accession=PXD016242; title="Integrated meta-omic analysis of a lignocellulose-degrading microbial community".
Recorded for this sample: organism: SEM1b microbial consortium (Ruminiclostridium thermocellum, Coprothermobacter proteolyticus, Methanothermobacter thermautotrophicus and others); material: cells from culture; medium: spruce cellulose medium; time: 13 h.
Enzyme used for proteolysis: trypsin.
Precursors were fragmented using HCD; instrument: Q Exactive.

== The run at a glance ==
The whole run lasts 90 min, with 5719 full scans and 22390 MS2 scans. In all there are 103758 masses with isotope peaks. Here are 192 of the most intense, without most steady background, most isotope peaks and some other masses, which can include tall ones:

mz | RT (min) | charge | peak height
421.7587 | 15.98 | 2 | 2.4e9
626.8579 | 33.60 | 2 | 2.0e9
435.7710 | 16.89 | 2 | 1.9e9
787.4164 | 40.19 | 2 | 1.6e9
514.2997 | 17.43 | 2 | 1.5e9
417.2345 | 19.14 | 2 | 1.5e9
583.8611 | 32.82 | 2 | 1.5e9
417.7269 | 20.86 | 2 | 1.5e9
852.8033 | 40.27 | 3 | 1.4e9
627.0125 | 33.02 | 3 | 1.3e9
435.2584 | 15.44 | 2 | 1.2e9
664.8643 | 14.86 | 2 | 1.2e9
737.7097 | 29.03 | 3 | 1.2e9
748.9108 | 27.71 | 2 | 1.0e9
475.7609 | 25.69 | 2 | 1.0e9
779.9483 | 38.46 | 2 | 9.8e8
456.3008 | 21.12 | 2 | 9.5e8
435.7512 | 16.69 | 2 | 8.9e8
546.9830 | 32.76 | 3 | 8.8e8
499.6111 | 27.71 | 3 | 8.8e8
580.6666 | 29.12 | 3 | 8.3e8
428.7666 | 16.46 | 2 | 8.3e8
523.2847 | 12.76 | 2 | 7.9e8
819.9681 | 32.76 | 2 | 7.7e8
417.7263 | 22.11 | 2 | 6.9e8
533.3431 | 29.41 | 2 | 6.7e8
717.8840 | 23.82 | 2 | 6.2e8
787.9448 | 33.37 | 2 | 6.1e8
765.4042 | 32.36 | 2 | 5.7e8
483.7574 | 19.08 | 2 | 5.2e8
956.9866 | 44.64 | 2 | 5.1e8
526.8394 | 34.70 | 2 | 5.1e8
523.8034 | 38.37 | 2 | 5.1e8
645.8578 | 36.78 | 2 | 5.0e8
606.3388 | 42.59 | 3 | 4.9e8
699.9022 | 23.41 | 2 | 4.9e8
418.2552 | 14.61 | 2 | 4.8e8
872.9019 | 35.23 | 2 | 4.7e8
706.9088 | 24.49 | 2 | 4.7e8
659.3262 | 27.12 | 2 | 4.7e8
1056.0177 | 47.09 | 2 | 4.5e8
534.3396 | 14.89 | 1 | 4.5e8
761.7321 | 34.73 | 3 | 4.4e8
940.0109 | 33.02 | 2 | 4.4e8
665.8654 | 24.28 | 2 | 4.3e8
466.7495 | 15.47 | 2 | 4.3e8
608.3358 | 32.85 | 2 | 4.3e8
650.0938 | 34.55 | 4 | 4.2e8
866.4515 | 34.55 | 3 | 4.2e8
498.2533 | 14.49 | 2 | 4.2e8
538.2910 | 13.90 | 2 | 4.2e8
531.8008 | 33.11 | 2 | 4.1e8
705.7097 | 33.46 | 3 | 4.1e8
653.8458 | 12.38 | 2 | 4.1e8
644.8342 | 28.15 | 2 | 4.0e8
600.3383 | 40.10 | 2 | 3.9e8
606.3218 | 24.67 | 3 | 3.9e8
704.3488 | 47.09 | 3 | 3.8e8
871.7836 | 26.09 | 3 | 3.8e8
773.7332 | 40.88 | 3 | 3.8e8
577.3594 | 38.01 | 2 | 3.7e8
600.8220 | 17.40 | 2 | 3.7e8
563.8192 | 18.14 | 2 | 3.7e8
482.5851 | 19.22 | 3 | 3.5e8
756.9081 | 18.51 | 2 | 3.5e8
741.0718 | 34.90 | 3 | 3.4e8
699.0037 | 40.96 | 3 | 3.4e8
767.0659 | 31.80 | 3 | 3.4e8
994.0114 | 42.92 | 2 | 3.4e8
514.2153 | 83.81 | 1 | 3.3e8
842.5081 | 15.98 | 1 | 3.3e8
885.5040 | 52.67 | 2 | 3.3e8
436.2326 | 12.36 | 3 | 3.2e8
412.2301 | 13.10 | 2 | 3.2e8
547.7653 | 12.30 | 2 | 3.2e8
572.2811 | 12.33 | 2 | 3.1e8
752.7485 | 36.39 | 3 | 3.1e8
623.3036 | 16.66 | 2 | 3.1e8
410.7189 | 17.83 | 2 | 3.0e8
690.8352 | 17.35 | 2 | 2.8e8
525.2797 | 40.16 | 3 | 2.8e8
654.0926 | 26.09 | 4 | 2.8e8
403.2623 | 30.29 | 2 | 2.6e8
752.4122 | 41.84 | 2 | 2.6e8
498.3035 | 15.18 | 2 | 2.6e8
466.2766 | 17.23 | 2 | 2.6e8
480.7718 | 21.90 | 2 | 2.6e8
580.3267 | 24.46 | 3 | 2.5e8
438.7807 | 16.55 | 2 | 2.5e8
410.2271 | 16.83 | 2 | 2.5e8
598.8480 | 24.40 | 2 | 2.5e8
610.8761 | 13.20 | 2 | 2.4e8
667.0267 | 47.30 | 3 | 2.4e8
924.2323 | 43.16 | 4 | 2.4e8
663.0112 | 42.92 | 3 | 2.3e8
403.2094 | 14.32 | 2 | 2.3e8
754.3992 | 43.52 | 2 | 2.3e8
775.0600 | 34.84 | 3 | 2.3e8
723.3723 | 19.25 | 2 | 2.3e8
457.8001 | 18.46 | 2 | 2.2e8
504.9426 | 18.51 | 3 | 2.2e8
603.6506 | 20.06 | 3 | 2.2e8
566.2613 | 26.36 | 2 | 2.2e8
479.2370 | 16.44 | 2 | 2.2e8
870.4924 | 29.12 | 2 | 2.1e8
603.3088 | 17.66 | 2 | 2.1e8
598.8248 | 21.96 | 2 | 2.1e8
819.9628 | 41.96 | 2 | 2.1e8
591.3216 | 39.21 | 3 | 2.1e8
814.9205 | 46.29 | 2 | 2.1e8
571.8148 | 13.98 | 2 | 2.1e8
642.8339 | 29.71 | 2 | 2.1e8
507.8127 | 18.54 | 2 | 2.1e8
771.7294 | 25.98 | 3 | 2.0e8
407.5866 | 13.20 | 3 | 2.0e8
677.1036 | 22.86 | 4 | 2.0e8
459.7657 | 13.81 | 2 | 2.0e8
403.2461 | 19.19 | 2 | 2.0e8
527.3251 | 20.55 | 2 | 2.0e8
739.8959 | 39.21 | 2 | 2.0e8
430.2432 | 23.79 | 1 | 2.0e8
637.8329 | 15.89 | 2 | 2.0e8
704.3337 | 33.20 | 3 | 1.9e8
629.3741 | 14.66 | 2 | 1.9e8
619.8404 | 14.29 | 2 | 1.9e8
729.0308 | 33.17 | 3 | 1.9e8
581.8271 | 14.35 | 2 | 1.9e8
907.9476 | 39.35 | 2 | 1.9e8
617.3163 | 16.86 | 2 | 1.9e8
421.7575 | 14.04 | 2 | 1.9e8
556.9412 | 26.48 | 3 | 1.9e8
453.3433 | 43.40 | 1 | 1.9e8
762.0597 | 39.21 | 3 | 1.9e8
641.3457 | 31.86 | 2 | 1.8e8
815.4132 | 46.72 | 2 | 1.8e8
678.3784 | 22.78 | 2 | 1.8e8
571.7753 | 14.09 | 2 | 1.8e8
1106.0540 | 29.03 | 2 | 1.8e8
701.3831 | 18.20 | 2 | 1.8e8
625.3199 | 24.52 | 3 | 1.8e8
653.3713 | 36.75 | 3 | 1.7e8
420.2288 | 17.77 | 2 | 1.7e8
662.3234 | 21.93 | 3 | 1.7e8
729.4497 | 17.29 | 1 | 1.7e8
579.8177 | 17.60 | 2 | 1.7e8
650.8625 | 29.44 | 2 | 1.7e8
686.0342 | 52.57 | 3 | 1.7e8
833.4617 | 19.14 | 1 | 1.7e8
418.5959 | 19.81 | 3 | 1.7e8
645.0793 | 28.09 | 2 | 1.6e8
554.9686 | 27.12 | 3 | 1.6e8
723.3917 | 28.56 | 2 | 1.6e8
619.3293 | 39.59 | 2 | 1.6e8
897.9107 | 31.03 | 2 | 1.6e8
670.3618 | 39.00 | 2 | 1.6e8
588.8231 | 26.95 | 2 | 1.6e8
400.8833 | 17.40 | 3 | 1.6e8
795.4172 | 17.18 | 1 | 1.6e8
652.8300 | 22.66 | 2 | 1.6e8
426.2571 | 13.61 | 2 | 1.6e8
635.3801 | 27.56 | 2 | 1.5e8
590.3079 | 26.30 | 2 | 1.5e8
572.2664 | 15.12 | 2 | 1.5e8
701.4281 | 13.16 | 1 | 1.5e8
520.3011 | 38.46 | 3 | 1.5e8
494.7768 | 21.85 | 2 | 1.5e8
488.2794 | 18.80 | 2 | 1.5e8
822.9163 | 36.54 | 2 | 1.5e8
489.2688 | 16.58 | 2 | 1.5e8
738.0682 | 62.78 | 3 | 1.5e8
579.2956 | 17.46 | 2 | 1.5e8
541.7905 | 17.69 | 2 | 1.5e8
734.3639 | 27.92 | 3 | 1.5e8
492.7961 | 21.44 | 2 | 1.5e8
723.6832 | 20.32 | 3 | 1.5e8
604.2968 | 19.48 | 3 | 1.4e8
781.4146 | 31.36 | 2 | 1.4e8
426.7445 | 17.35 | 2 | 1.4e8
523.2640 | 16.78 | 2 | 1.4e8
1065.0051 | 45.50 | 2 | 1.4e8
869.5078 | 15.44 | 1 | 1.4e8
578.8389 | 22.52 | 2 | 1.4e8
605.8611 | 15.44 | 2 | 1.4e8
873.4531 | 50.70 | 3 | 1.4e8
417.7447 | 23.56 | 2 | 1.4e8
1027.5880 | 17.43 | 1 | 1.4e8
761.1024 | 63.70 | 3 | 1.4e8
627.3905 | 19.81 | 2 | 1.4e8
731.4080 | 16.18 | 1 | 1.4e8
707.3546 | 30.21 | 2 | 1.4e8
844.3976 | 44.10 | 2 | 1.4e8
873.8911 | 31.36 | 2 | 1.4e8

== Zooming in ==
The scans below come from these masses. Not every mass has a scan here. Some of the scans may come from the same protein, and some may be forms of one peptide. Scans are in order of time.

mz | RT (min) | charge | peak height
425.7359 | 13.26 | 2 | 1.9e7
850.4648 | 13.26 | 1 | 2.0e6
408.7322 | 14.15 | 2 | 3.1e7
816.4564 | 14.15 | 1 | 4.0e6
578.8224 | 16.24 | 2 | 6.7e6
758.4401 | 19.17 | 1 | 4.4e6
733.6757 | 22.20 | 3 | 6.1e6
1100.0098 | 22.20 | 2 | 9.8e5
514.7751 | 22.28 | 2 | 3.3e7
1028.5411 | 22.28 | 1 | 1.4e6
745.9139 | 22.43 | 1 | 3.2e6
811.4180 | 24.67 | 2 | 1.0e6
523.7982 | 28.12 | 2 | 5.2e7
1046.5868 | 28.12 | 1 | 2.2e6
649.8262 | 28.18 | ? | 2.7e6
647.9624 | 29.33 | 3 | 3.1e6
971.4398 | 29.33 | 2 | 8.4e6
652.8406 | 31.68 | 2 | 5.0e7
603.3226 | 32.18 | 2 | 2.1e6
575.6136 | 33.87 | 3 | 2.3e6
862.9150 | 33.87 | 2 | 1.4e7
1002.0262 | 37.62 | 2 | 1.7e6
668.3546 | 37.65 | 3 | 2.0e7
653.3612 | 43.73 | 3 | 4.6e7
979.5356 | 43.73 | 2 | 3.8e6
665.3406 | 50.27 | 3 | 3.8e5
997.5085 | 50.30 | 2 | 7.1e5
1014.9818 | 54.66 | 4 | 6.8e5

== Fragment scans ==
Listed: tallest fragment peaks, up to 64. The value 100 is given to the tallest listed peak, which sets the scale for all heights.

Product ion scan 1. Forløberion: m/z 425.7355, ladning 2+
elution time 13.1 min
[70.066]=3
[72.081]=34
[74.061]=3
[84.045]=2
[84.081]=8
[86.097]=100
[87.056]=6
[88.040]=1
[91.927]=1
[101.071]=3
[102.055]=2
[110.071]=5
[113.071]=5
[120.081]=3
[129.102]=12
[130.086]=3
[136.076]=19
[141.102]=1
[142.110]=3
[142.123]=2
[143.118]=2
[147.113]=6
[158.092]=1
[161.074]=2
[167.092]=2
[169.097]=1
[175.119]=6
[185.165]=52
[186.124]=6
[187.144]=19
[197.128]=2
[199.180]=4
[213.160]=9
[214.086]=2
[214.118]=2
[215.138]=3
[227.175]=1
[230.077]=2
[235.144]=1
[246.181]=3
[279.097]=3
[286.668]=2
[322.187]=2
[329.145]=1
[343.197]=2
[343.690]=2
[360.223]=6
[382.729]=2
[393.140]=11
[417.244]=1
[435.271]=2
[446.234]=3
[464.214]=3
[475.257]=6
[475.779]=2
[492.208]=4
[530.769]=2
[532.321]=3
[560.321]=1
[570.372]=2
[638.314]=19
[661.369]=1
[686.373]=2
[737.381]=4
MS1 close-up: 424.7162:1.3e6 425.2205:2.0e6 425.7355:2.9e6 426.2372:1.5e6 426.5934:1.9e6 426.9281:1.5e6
Proposed peptide: LVYDNVK
Probability correct: 99%
Other contenders: none close
From: Aminotransferase (Cthe_0580, A3DCY7, Acetivibrio thermocellus)
Peaks accounted for:
y1: 147.11
y2: 246.18
y3: 360.22
y5: 638.31
y6: 737.38
b2: 213.16
y1-H2O: 129.10
y1-NH3: 130.09
y3-NH3: 343.20
a2: 185.17
internal NV-CO: 186.12
internal NV: 214.12
internal DN: 230.08
internal YD: 279.10
internal DNV: 329.15
internal YDN: 393.14
internal VYDN: 492.21
imm. V: 72.08
imm. K-NH3: 84.08
imm. L/I: 86.10
imm. N: 87.06
imm. D: 88.04
imm. Y: 136.08

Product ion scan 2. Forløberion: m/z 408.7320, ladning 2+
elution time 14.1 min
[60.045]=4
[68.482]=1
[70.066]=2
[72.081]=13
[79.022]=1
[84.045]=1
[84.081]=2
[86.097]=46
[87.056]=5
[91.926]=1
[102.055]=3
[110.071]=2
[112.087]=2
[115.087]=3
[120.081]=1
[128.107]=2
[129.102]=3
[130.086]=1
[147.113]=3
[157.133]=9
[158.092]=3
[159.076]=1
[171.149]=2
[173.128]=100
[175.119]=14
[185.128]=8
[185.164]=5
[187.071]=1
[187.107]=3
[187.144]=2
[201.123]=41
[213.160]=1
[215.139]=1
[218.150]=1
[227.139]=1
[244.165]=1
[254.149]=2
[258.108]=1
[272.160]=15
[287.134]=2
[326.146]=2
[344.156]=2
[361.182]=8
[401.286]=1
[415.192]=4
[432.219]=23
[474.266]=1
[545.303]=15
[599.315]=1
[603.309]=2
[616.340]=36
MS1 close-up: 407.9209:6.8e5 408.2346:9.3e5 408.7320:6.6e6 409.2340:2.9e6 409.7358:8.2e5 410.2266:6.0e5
Proposed peptide: SLALAGER
Probability correct: 99%
Other contenders: none close
From: Aminotransferase (Cthe_0580, A3DCY7, Acetivibrio thermocellus)
Peaks accounted for:
y1: 175.12
y3: 361.18
y4: 432.22
y5: 545.30
y6: 616.34
b2: 201.12
b3: 272.16
y1-NH3: 158.09
y2-NH3: 287.13
y3-NH3: 344.16
y4-NH3: 415.19
y6-NH3: 599.32
b3-H2O: 254.15
a1: 60.05
a2: 173.13
a3: 244.17
internal LA-CO: 157.13
internal GE-CO: 159.08
internal LA: 185.13
internal GE: 187.07
internal AGE: 258.11
imm. E-H2O: 84.05
imm. L/I: 86.10
imm. E: 102.06
imm. R-NH3: 112.09

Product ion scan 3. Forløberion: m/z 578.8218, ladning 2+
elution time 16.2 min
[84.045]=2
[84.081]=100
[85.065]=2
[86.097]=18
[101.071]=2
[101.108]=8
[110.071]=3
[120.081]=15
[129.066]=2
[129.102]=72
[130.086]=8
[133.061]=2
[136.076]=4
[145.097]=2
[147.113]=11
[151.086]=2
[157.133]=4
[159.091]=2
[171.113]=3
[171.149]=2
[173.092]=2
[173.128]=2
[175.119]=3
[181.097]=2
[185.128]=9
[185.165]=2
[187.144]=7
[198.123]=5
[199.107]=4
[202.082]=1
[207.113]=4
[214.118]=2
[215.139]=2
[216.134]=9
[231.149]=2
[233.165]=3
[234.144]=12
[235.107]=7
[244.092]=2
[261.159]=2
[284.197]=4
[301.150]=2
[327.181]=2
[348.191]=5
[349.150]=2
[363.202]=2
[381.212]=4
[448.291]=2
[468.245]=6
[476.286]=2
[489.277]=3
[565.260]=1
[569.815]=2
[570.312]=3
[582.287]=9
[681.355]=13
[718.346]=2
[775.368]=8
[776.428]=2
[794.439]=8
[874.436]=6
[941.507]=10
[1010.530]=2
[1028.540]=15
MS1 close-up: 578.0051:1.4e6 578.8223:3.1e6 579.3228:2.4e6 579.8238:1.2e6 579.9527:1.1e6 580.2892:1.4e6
Proposed peptide: KSFIVNSFSK
Probability correct: 99%
Other contenders: none close
From: Aminotransferase (Cthe_0580, A3DCY7, Acetivibrio thermocellus)
Peaks accounted for:
y1: 147.11
y2: 234.14
y3: 381.21
y4: 468.25
y5: 582.29
y6: 681.36
y7: 794.44
y8: 941.51
y9: 1028.54
b2: 216.13
b3: 363.20
b4: 476.29
b7: 776.43
b9: 1010.53
y1-H2O: 129.10
y1-NH3: 130.09
y5-NH3: 565.26
b2-H2O: 198.12
b2-NH3: 199.11
a1: 101.11
a4: 448.29
precursor-H2O++: 569.82
precursor-NH3++: 570.31
internal VNS: 301.15
internal SFI: 348.19
internal NSF: 349.15
imm. K-NH3: 84.08
imm. L/I: 86.10
imm. F: 120.08

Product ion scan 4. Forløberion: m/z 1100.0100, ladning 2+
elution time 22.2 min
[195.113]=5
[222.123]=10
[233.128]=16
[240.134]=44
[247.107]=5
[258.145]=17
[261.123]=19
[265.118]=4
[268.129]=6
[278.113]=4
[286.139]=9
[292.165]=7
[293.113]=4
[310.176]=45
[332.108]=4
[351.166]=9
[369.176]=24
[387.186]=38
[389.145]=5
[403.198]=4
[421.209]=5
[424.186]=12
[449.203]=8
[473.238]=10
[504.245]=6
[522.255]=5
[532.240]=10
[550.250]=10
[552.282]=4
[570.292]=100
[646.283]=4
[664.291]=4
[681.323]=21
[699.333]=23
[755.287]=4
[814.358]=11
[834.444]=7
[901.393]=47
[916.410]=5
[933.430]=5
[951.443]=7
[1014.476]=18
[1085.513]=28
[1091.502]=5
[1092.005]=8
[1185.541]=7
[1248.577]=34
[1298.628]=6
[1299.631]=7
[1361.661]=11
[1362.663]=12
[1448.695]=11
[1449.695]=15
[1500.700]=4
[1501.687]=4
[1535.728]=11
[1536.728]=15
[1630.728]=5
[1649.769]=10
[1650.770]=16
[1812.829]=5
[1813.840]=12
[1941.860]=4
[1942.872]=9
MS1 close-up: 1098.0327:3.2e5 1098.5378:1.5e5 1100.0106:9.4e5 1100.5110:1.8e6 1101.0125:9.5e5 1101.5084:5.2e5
Proposed peptide: EKEYNSSIYAISDEPYYK
Probability correct: 99%
Other contenders: none close
From: Aminotransferase (Cthe_0580, A3DCY7, Acetivibrio thermocellus)
Peaks accounted for:
y2: 310.18
y3: 473.24
y4: 570.29
y5: 699.33
y6: 814.36
y7: 901.39
y8: 1014.48
y9: 1085.51
y10: 1248.58
y11: 1361.66
y12: 1448.70
y13: 1535.73
y14: 1649.77
y15: 1812.83
y16: 1941.86
b2: 258.15
b3: 387.19
b4: 550.25
b5: 664.29
b8: 951.44
b10: 1185.54
b11: 1298.63
y2-H2O: 292.17
y4-H2O: 552.28
b2-H2O: 240.13
b3-H2O: 369.18
b4-H2O: 532.24
b5-H2O: 646.28
b8-H2O: 933.43
a4: 522.26
precursor-NH3++: 1091.50
internal PY-CO: 233.13
internal PY: 261.12
internal EY-CO: 265.12
internal YN: 278.11
internal EY: 293.11
internal SDE: 332.11
internal KEY-H2O: 403.20
internal KEY: 421.21
internal PYY: 424.19
precursor-NH3++ isotope: 1092.01
b11 isotope: 1299.63
y11 isotope: 1362.66
y12 isotope: 1449.70
y13 isotope: 1536.73
y14 isotope: 1650.77
y16 isotope: 1942.87

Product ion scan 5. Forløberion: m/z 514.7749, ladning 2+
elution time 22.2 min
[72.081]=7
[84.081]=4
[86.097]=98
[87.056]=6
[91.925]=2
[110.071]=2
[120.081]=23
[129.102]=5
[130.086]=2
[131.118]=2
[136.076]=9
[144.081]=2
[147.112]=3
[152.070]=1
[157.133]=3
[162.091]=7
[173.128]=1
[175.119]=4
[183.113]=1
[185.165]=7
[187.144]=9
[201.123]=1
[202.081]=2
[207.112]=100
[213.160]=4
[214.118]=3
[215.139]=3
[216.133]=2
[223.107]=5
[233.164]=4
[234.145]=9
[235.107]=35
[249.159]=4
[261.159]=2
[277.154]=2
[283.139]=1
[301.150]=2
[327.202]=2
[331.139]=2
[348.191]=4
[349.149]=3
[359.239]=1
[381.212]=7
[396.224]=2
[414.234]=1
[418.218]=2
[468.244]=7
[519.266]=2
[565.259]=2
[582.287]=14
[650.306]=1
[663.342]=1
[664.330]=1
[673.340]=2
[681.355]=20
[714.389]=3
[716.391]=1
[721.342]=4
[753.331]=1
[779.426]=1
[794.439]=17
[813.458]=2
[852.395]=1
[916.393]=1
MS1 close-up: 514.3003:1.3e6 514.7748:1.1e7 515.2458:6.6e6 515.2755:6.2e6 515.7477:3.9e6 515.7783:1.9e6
Compared with scan 3, this peptide measures about 128.09 Da lighter. Shared peaks include that scan's y1, y2, y3, y4, y5, y6 and y7. Moved by the same mass: that scan's b3 to 235.11 (b2 here), b4 to 348.19 (b3 here).
Proposed peptide: SFIVNSFSK
Probability correct: 99%
Other contenders: none close
From: Aminotransferase (Cthe_0580, A3DCY7, Acetivibrio thermocellus)
Peaks accounted for:
y1: 147.11
y2: 234.15
y3: 381.21
y4: 468.24
y5: 582.29
y6: 681.36
y7: 794.44
b2: 235.11
b3: 348.19
y1-H2O: 129.10
y1-NH3: 130.09
y2-H2O: 216.13
y5-NH3: 565.26
y6-H2O: 663.34
y6-NH3: 664.33
a2: 207.11
internal IV-CO: 185.17
internal NS: 202.08
internal IV: 213.16
internal VN: 214.12
internal FI-CO: 233.16
internal FI: 261.16
internal VNS-H2O: 283.14
internal VNS: 301.15
internal IVN: 327.20
internal NSF-H2O: 331.14
internal NSF: 349.15
internal IVNS: 414.23
imm. V: 72.08
imm. K-NH3: 84.08
imm. L/I: 86.10
imm. N: 87.06
imm. F: 120.08

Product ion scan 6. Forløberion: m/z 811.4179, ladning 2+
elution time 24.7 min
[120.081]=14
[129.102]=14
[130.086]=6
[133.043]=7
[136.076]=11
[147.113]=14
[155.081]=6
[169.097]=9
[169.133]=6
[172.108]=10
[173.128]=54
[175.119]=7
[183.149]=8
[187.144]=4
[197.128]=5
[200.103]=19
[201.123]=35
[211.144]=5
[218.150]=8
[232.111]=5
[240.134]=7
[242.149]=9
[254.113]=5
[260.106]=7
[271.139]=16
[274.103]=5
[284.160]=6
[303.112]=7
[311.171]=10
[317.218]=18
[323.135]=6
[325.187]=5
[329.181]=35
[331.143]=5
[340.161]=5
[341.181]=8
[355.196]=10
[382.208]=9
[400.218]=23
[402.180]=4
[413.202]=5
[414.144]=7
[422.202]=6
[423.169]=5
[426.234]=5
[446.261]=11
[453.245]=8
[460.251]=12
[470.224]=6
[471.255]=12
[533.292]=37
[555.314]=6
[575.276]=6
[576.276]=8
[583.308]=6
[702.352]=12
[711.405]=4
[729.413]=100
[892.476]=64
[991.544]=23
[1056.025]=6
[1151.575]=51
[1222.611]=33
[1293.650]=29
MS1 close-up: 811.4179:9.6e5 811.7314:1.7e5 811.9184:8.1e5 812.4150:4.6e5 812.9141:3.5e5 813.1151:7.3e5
Proposed peptide: SLQAAC[Carbamidomethyl]VYPVSEGLK
Probability correct: 99%
Other contenders: none close
From: Fe only hydrogenase 1 (Cst_c09440, L7VMG5, Thermoclostridium stercorarium)
Peaks accounted for:
y1: 147.11
y3: 317.22
y4: 446.26
y5: 533.29
y7: 729.41
y8: 892.48
y9: 991.54
y10: 1151.58
y11: 1222.61
y12: 1293.65
b2: 201.12
b3: 329.18
b4: 400.22
b5: 471.26
y1-H2O: 129.10
y1-NH3: 130.09
y7-H2O: 711.41
y13-H2O++: 702.35
b3-H2O: 311.17
b4-H2O: 382.21
b5-H2O: 453.25
a2: 173.13
internal PV-CO: 169.13
internal QA-CO: 172.11
internal PV: 197.13
internal QA: 200.10
internal C[Carbamidomethyl]V-CO: 232.11
internal LQ: 242.15
internal C[Carbamidomethyl]V: 260.11
internal QAA: 271.14
internal SEG: 274.10
internal PVS: 284.16
internal AAC[Carbamidomethyl]: 303.11
internal AC[Carbamidomethyl]V: 331.14
internal AAC[Carbamidomethyl]V: 402.18
internal PVSE: 413.20
internal C[Carbamidomethyl]VY: 423.17
internal PVSEG: 470.22
internal PVSEGL: 583.31
imm. C(cam): 133.04
imm. Y: 136.08

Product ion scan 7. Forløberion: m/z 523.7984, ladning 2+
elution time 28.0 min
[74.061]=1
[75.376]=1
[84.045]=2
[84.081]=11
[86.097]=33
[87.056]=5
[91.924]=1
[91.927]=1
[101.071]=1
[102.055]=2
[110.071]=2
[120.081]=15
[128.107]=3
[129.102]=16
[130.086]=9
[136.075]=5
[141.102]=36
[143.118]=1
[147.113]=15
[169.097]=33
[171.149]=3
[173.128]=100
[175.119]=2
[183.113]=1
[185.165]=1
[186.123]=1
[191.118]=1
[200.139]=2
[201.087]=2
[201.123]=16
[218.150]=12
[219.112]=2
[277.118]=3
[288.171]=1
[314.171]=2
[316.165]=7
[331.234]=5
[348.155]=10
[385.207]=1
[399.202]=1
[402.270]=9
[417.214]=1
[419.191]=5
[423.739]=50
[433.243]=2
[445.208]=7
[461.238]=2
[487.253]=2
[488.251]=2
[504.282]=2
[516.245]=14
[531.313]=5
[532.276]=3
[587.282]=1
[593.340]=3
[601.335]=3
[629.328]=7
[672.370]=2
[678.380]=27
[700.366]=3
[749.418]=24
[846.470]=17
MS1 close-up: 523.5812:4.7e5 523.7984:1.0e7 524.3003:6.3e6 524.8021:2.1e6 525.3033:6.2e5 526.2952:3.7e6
Proposed peptide: SLPAFEALAK
Probability correct: 99%
Other contenders: none close
From: Aminotransferase (Cthe_0580, A3DCY7, Acetivibrio thermocellus)
Peaks accounted for:
y1: 147.11
y2: 218.15
y3: 331.23
y4: 402.27
y5: 531.31
y6: 678.38
y7: 749.42
y8: 846.47
y8++: 423.74
b2: 201.12
y1-H2O: 129.10
y1-NH3: 130.09
y2-H2O: 200.14
b2-H2O: 183.11
a2: 173.13
internal PA-CO: 141.10
internal PA: 169.10
internal AF-CO: 191.12
internal EA: 201.09
internal AF: 219.11
internal FE: 277.12
internal EAL: 314.17
internal PAF: 316.17
internal AFE: 348.16
internal EALA: 385.21
internal AFEA: 419.19
internal PAFE: 445.21
internal FEAL: 461.24
internal PAFEA: 516.25
internal PAFEAL: 629.33
imm. E-H2O: 84.05
imm. K-NH3: 84.08
imm. L/I: 86.10
imm. E: 102.06
imm. F: 120.08

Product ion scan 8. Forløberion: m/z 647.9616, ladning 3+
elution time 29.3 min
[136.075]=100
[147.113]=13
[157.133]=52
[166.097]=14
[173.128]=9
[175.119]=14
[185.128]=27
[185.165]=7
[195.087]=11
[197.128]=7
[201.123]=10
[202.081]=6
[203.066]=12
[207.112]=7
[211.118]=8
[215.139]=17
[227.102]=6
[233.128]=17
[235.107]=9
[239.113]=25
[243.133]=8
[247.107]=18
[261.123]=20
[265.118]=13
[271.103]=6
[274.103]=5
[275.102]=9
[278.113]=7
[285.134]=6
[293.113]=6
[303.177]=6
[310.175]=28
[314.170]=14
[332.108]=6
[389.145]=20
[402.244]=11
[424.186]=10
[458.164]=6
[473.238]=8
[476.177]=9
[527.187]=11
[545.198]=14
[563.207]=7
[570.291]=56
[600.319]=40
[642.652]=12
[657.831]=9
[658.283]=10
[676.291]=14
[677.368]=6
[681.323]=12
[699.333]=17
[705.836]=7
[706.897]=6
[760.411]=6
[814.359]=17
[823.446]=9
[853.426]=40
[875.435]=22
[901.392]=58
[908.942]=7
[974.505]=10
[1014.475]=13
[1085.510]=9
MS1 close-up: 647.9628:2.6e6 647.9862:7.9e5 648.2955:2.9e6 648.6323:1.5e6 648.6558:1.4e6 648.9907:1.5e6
Compared with scan 4, the neutral mass is about 257.14 Da lighter. Shared peaks include scan 4's y2, y3, y4, y5, y6, y7, y8 and y9. Moved by the same mass: that scan's b4 to 293.11 (b2 here).
Proposed peptide: EYNSSIYAISDEPYYK
Probability correct: 99%
Other contenders: none close
From: Aminotransferase (Cthe_0580, A3DCY7, Acetivibrio thermocellus)
Peaks accounted for:
y1: 147.11
y2: 310.18
y3: 473.24
y4: 570.29
y5: 699.33
y6: 814.36
y7: 901.39
y8: 1014.48
y9: 1085.51
b2: 293.11
b2-H2O: 275.10
b3-H2O: 389.15
b4-H2O: 476.18
b5-H2O: 563.21
b6-H2O: 676.29
a2: 265.12
internal AI-CO: 157.13
internal SI-CO: 173.13
internal AI: 185.13
internal SI: 201.12
internal NS: 202.08
internal SD: 203.07
internal YA-CO: 207.11
internal EP: 227.10
internal PY-CO: 233.13
internal YA: 235.11
internal PY: 261.12
internal YN: 278.11
internal SDE: 332.11
internal PYY: 424.19
imm. Y: 136.08

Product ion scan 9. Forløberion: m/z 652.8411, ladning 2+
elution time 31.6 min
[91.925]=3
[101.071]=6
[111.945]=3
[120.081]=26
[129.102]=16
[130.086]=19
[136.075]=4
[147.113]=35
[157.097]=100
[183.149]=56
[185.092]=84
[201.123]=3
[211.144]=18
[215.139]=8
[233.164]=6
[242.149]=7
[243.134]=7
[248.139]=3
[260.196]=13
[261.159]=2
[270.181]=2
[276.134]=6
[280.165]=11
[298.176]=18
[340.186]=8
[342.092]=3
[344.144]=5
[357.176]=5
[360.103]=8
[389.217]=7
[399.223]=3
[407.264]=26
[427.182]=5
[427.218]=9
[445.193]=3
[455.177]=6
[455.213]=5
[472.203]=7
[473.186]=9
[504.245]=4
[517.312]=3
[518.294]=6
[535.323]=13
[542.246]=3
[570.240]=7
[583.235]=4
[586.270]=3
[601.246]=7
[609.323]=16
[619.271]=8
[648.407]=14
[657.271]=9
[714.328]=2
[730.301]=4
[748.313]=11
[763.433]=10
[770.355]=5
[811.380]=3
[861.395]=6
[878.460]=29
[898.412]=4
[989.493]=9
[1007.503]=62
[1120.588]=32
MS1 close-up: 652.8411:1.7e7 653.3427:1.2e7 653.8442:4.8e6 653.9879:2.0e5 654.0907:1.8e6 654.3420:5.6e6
Proposed peptide: SPIEDDIQFIK
Probability correct: 99%
Other contenders: none close
From: Aminotransferase (Cthe_0580, A3DCY7, Acetivibrio thermocellus)
Peaks accounted for:
y1: 147.11
y2: 260.20
y3: 407.26
y4: 535.32
y5: 648.41
y6: 763.43
y7: 878.46
y8: 1007.50
y9: 1120.59
y10++: 609.32
b2: 185.09
b3: 298.18
b4: 427.22
b5: 542.25
b6: 657.27
b7: 770.36
b8: 898.41
y1-H2O: 129.10
y1-NH3: 130.09
y4-H2O: 517.31
y4-NH3: 518.29
y8-H2O: 989.49
b3-H2O: 280.17
a2: 157.10
a3: 270.18
a4: 399.22
internal PI-CO: 183.15
internal PI: 211.14
internal IE-CO: 215.14
internal FI-CO: 233.16
internal IQ: 242.15
internal IE: 243.13
internal QF-CO: 248.14
internal FI: 261.16
internal QF: 276.13
internal PIE: 340.19
internal EDD-H2O: 342.09
internal DDI: 344.14
internal DIQ: 357.18
internal EDD: 360.10
internal IQF: 389.22
internal PIED: 455.21
internal DDIQ: 472.20
internal IEDD: 473.19
internal DIQF: 504.25
internal PIEDD: 570.24
imm. Q: 101.07
imm. F: 120.08

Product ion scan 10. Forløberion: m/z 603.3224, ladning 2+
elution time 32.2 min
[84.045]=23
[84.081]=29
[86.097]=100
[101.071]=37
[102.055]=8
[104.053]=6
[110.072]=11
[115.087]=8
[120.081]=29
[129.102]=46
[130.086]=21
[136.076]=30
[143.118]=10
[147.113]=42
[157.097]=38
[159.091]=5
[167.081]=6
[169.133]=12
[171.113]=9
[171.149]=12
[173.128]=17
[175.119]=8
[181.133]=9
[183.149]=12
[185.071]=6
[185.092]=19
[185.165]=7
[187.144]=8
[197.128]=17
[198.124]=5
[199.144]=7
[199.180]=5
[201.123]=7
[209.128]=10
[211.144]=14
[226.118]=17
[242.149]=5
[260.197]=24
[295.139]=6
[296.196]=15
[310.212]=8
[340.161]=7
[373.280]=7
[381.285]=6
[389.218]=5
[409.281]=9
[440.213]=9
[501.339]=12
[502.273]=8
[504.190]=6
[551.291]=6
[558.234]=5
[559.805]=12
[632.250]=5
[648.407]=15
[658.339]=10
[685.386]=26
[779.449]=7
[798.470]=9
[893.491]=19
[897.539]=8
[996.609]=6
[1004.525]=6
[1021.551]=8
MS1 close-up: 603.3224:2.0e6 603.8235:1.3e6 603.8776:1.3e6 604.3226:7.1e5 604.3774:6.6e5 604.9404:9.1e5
Proposed peptide: SPQNMFGALLK
Probability correct: 99%
Other contenders: none close
From: Fe only hydrogenase 1 (Cst_c09440, L7VMG5, Thermoclostridium stercorarium)
Peaks accounted for:
y1: 147.11
y2: 260.20
y3: 373.28
y5: 501.34
y6: 648.41
y7: 779.45
y8: 893.49
y9: 1021.55
y10++: 559.81
b2: 185.09
b5: 558.23
y1-H2O: 129.10
y1-NH3: 130.09
y9-NH3: 1004.53
y10-NH3++: 551.29
b2-H2O: 167.08
b3-H2O: 295.14
a2: 157.10
internal PQ-CO: 198.12
internal PQ: 226.12
internal GAL: 242.15
internal PQN: 340.16
internal FGAL: 389.22
imm. Q-NH3: 84.05
imm. K-NH3: 84.08
imm. L/I: 86.10
imm. Q: 101.07
imm. M: 104.05
imm. F: 120.08

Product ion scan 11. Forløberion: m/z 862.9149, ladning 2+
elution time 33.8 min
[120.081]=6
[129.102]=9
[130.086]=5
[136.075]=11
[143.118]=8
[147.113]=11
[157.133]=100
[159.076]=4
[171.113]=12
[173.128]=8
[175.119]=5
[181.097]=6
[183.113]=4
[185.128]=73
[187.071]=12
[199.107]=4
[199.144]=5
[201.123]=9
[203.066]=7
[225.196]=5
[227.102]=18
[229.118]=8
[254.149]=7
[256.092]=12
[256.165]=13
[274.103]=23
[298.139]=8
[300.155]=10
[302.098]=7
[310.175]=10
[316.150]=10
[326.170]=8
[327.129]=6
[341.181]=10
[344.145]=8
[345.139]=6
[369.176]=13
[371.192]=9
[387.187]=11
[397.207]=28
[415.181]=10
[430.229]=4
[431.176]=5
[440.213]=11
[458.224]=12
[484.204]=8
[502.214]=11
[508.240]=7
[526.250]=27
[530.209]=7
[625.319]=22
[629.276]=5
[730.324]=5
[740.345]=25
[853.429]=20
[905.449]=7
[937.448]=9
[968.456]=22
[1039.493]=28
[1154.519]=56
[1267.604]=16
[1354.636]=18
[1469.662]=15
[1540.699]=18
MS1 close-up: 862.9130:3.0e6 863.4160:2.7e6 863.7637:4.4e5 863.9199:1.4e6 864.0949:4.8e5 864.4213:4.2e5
Proposed peptide: AIADSLDADIDVESYK
Probability correct: 99%
Other contenders: none close
From: Aminotransferase (Cthe_0580, A3DCY7, Acetivibrio thermocellus)
Peaks accounted for:
y1: 147.11
y2: 310.18
y3: 397.21
y4: 526.25
y5: 625.32
y6: 740.35
y7: 853.43
y8: 968.46
y9: 1039.49
y10: 1154.52
y11: 1267.60
y12: 1354.64
y13: 1469.66
y14: 1540.70
b2: 185.13
b3: 256.17
b4: 371.19
b5: 458.22
y1-H2O: 129.10
y1-NH3: 130.09
y4-H2O: 508.24
b5-H2O: 440.21
a2: 157.13
a5: 430.23
internal AD-CO: 159.08
internal SL-CO: 173.13
internal SL-H2O: 183.11
internal AD: 187.07
internal SL: 201.12
internal DS: 203.07
internal LD: 229.12
internal ADS-H2O: 256.09
internal ADS: 274.10
internal DSL-H2O: 298.14
internal IAD: 300.16
internal DAD: 302.10
internal DSL: 316.15
internal DID: 344.15
internal IADS: 387.19
internal LDAD: 415.18
internal DSLD: 431.18
imm. Y: 136.08

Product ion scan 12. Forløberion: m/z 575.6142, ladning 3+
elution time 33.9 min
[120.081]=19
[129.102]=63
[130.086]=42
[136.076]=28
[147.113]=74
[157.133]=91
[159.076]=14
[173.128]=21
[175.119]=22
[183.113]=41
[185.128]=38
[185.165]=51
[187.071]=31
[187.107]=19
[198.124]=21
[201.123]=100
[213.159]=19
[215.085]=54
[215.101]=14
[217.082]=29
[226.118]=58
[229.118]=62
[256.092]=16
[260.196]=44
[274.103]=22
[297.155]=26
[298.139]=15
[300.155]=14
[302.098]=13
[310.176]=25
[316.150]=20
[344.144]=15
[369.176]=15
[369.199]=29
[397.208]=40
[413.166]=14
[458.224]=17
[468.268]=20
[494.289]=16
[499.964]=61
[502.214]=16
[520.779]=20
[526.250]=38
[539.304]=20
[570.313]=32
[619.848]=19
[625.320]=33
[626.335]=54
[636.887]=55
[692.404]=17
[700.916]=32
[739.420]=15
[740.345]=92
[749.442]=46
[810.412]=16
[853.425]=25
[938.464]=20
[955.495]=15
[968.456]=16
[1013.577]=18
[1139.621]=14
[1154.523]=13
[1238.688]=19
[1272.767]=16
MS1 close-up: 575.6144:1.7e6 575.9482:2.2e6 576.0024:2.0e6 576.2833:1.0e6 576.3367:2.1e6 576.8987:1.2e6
The same neutral mass as scan 11, at another charge and at about the same time. The peaks in common include that scan's y2, y3, y4, y5, y6, y7, y8 and y10.
Proposed peptide: AIADSLDADIDVESYK
Probability correct: 99%
Other contenders: none close
From: Aminotransferase (Cthe_0580, A3DCY7, Acetivibrio thermocellus)
Peaks accounted for:
y1: 147.11
y2: 310.18
y3: 397.21
y4: 526.25
y5: 625.32
y6: 740.35
y7: 853.43
y8: 968.46
y10: 1154.52
b2: 185.13
b5: 458.22
y1-H2O: 129.10
y1-NH3: 130.09
a2: 157.13
internal ADS-H2O: 256.09
internal ADS: 274.10
internal DSL-H2O: 298.14
internal IAD: 300.16
internal DAD: 302.10
internal DSL: 316.15
internal DID: 344.14
imm. Y: 136.08

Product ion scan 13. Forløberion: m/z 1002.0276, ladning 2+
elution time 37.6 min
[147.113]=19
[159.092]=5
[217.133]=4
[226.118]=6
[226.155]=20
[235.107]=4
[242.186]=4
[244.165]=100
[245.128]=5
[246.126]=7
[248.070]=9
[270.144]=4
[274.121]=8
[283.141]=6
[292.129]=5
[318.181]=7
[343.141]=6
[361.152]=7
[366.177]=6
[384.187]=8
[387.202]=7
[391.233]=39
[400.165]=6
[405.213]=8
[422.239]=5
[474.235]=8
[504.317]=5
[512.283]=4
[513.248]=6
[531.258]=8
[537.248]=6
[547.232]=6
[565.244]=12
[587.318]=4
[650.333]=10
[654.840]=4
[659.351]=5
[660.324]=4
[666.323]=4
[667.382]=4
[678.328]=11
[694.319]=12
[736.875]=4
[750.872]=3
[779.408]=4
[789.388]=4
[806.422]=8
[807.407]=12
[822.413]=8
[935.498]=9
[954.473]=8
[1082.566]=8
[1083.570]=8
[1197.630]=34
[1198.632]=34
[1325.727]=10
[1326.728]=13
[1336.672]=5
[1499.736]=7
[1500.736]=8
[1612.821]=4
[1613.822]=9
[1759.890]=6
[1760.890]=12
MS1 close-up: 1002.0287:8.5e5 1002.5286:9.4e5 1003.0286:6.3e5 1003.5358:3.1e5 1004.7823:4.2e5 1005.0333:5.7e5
Proposed peptide: LGFSC[Carbamidomethyl]IKPQGTFYIFPK
Probability correct: 99%
Other contenders: none close
From: Aminotransferase (Cthe_0580, A3DCY7, Acetivibrio thermocellus)
Peaks accounted for:
y1: 147.11
y2: 244.17
y3: 391.23
y4: 504.32
y5: 667.38
y10: 1197.63
y11: 1325.73
b3: 318.18
b4: 405.21
b5: 565.24
b6: 678.33
b7: 806.42
b12: 1336.67
b13: 1499.74
b14: 1612.82
b15: 1759.89
y2-H2O: 226.16
y9-H2O: 1082.57
b4-H2O: 387.20
b5-H2O: 547.23
a5: 537.25
a6: 650.33
internal FP-CO: 217.13
internal PQ: 226.12
internal FS: 235.11
internal IK: 242.19
internal FP: 245.13
internal C[Carbamidomethyl]I-CO: 246.13
internal SC[Carbamidomethyl]: 248.07
internal C[Carbamidomethyl]I: 274.12
internal PQG: 283.14
internal GFS: 292.13
internal SC[Carbamidomethyl]I-H2O: 343.14
internal SC[Carbamidomethyl]I: 361.15
internal PQGT: 384.19
internal PQGTF: 531.26
internal PQGTFY: 694.32
y9-H2O isotope: 1083.57
y10 isotope: 1198.63
y11 isotope: 1326.73
b13 isotope: 1500.74
b15 isotope: 1760.89

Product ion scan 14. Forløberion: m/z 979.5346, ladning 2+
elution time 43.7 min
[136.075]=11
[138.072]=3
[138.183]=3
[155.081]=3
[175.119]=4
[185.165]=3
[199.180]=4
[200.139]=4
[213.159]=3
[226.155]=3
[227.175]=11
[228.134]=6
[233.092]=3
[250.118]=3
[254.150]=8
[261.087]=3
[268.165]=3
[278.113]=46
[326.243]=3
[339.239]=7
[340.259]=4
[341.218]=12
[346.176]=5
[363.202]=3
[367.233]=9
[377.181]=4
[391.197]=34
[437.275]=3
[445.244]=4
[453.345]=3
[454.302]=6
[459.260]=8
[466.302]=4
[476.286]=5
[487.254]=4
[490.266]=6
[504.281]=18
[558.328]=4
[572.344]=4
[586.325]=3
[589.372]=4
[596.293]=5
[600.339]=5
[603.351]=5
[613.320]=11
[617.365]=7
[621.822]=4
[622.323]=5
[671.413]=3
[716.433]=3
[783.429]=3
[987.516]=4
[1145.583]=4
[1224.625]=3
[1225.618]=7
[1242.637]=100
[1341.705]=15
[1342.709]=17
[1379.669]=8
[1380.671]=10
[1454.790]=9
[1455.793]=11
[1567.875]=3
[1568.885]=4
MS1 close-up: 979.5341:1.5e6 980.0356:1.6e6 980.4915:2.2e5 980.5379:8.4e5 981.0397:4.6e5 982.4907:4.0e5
Proposed peptide: YNILLVPGTGFGLPGHFR
Probability correct: 99%
Other contenders: none close
From: Aminotransferase (Cthe_0580, A3DCY7, Acetivibrio thermocellus)
Peaks accounted for:
y1: 175.12
y5: 613.32
y7: 783.43
y9: 987.52
y11: 1145.58
y12: 1242.64
y12++: 621.82
y13: 1341.71
y14: 1454.79
y15: 1567.88
b2: 278.11
b3: 391.20
b4: 504.28
b5: 617.37
b6: 716.43
y5-NH3: 596.29
y12-H2O: 1224.63
y12-NH3: 1225.62
b2-NH3: 261.09
b4-NH3: 487.25
b5-NH3: 600.34
a2: 250.12
a3: 363.20
a4: 476.29
a5: 589.37
internal PG: 155.08
internal LV-CO: 185.17
internal IL-CO: 199.18
internal NI-CO: 200.14
internal LV: 213.16
internal IL: 227.18
internal NI: 228.13
internal VPG: 254.15
internal GLP: 268.17
internal LLV: 326.24
internal ILL: 340.26
internal NIL: 341.22
internal LVPG: 367.23
internal NILL: 454.30
imm. Y: 136.08
y12++ isotope: 622.32
y13 isotope: 1342.71
y14 isotope: 1455.79
y15 isotope: 1568.89

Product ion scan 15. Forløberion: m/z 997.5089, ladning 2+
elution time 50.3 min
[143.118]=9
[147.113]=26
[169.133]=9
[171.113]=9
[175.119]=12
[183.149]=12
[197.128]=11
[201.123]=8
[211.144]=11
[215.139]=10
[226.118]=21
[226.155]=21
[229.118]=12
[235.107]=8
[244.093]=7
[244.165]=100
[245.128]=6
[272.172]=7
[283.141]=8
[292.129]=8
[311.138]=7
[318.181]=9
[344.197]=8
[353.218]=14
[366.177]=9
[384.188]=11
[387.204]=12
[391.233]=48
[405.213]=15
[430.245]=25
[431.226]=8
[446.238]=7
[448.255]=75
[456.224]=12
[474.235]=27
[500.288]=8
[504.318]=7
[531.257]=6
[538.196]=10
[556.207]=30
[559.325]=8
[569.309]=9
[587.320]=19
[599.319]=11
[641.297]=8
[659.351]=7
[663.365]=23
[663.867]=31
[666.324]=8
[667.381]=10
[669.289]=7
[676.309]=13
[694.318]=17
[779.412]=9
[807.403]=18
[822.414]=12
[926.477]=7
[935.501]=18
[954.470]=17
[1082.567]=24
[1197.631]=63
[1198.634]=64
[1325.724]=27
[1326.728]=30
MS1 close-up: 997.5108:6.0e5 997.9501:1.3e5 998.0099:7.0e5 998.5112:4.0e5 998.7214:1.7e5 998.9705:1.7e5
Relative to scan 13, this peptide measures about 9.04 Da lighter. The peaks in common include that scan's b4, y1, y2, y3, y4, y5, y10 and y11. Moved by the same mass: scan 13's b5 to 556.21, b6 to 669.29.
Proposed peptide: LGFSC[Trioxidation]IKPQGTFYIFPK
Probability correct: 90%
Other contenders: none close
From: Aminotransferase (Cthe_0580, A3DCY7, Acetivibrio thermocellus)
Peaks accounted for:
y1: 147.11
y2: 244.17
y3: 391.23
y4: 504.32
y5: 667.38
y10: 1197.63
y10++: 599.32
y11: 1325.72
y11++: 663.37
b2: 171.11
b3: 318.18
b4: 405.21
b5: 556.21
b6: 669.29
y2-H2O: 226.16
y9-H2O: 1082.57
b4-H2O: 387.20
b5-H2O: 538.20
b10-H2O++: 531.26
a2: 143.12
a6: 641.30
internal PQG: 283.14
internal GFS: 292.13
internal PQGT: 384.19
internal PQGTFY: 694.32
y11++ isotope: 663.87
y10 isotope: 1198.63
y11 isotope: 1326.73

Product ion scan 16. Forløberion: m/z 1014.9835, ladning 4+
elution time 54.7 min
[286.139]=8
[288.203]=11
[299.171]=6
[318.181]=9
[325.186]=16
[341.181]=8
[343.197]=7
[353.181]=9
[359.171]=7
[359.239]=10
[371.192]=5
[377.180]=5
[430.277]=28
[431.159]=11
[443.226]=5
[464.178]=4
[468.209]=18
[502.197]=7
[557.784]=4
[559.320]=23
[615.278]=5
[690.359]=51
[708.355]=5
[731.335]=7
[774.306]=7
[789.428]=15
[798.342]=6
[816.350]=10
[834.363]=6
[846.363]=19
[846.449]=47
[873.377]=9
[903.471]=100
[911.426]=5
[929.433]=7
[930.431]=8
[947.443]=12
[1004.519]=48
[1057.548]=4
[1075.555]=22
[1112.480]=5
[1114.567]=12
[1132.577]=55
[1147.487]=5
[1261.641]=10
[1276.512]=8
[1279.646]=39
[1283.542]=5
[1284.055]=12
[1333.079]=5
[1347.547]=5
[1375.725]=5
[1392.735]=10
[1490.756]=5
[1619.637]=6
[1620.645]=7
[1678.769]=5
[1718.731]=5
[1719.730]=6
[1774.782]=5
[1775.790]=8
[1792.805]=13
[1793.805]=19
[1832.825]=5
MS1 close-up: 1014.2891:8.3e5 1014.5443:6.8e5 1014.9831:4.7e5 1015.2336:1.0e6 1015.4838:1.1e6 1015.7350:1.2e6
Proposed peptide: EAGIDFVNLPDEEFDDPMGEASGAGVIFGATGGVMEAALR as its M+2 isotope
Probability correct: 80%
Other contenders: EAGIDFVN[Deamidated]LPDEEFDDPMGEASGAGVIFGATGGVMEAALR as its M+1 isotope, 10%
A deamidated peptide is hard to tell from a heavier isotope of the unmodified one.
From: Fe only hydrogenase 1 (Cst_c09440, L7VMG5, Thermoclostridium stercorarium)
Peaks accounted for (first sequence):
y2: 288.20
y3: 359.24
y4: 430.28
y5: 559.32
y6: 690.36
y7: 789.43
y8: 846.45
y9: 903.47
y10: 1004.52
y11: 1075.56
y12: 1132.58
y13: 1279.65
y14: 1392.74
b4: 371.19
y11-H2O: 1057.55
y12-H2O: 1114.57
y12-H2O++: 557.78
y13-H2O: 1261.64
b4-H2O: 353.18
b5-H2O: 468.21
b6-H2O: 615.28
a4: 343.20
internal GID: 286.14
internal IFG: 318.18
internal NLP: 325.19
internal FGAT: 377.18

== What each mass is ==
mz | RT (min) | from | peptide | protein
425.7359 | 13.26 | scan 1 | LVYDNVK | Aminotransferase (A3DCY7)
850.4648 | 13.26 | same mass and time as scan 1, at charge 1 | LVYDNVK | Aminotransferase (A3DCY7)
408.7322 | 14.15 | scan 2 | SLALAGER | Aminotransferase (A3DCY7)
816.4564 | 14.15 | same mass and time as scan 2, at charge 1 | SLALAGER | Aminotransferase (A3DCY7)
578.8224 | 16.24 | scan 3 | KSFIVNSFSK | Aminotransferase (A3DCY7)
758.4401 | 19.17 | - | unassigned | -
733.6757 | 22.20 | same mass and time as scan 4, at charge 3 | EKEYNSSIYAISDEPYYK | Aminotransferase (A3DCY7)
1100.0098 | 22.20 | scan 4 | EKEYNSSIYAISDEPYYK | Aminotransferase (A3DCY7)
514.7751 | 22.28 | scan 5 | SFIVNSFSK | Aminotransferase (A3DCY7)
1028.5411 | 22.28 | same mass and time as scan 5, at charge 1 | SFIVNSFSK | Aminotransferase (A3DCY7)
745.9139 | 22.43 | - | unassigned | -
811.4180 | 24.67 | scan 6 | SLQAAC[Carbamidomethyl]VYPVSEGLK | Fe only hydrogenase 1 (L7VMG5)
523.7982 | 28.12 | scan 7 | SLPAFEALAK | Aminotransferase (A3DCY7)
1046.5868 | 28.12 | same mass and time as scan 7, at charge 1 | SLPAFEALAK | Aminotransferase (A3DCY7)
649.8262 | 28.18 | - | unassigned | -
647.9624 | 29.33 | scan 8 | EYNSSIYAISDEPYYK | Aminotransferase (A3DCY7)
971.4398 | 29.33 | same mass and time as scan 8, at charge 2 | EYNSSIYAISDEPYYK | Aminotransferase (A3DCY7)
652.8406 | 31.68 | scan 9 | SPIEDDIQFIK | Aminotransferase (A3DCY7)
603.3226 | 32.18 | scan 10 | SPQNMFGALLK | Fe only hydrogenase 1 (L7VMG5)
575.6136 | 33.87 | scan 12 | AIADSLDADIDVESYK | Aminotransferase (A3DCY7)
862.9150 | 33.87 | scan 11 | AIADSLDADIDVESYK | Aminotransferase (A3DCY7)
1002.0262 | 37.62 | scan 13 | LGFSC[Carbamidomethyl]IKPQGTFYIFPK | Aminotransferase (A3DCY7)
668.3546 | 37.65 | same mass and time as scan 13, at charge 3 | LGFSC[Carbamidomethyl]IKPQGTFYIFPK | Aminotransferase (A3DCY7)
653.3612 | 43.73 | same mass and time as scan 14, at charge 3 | YNILLVPGTGFGLPGHFR | Aminotransferase (A3DCY7)
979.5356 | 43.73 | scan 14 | YNILLVPGTGFGLPGHFR | Aminotransferase (A3DCY7)
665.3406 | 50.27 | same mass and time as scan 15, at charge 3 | LGFSC[Trioxidation]IKPQGTFYIFPK | Aminotransferase (A3DCY7)
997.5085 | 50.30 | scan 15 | LGFSC[Trioxidation]IKPQGTFYIFPK | Aminotransferase (A3DCY7)
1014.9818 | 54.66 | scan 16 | EAGIDFVNLPDEEFDDPMGEASGAGVIFGATGGVMEAALR as its M+2 isotope (uncertain) | Fe only hydrogenase 1 (L7VMG5)

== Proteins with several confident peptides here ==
- Scans 1, 2, 3, 4, 5, 7, 8, 9, 11, 12, 13, 14 and 15: 11 peptides of Aminotransferase (Cthe_0580, A3DCY7, Acetivibrio thermocellus). These scans cover residues 202-226, 236-253, 292-307, 320-347, 352-369 and 382-391 of its 397 residues.
- Scans 6, 10 and 16: 3 peptides of Fe only hydrogenase 1 (Cst_c09440, L7VMG5, Thermoclostridium stercorarium). These scans cover residues 59-73, 324-334 and 391-430 of its 587 residues.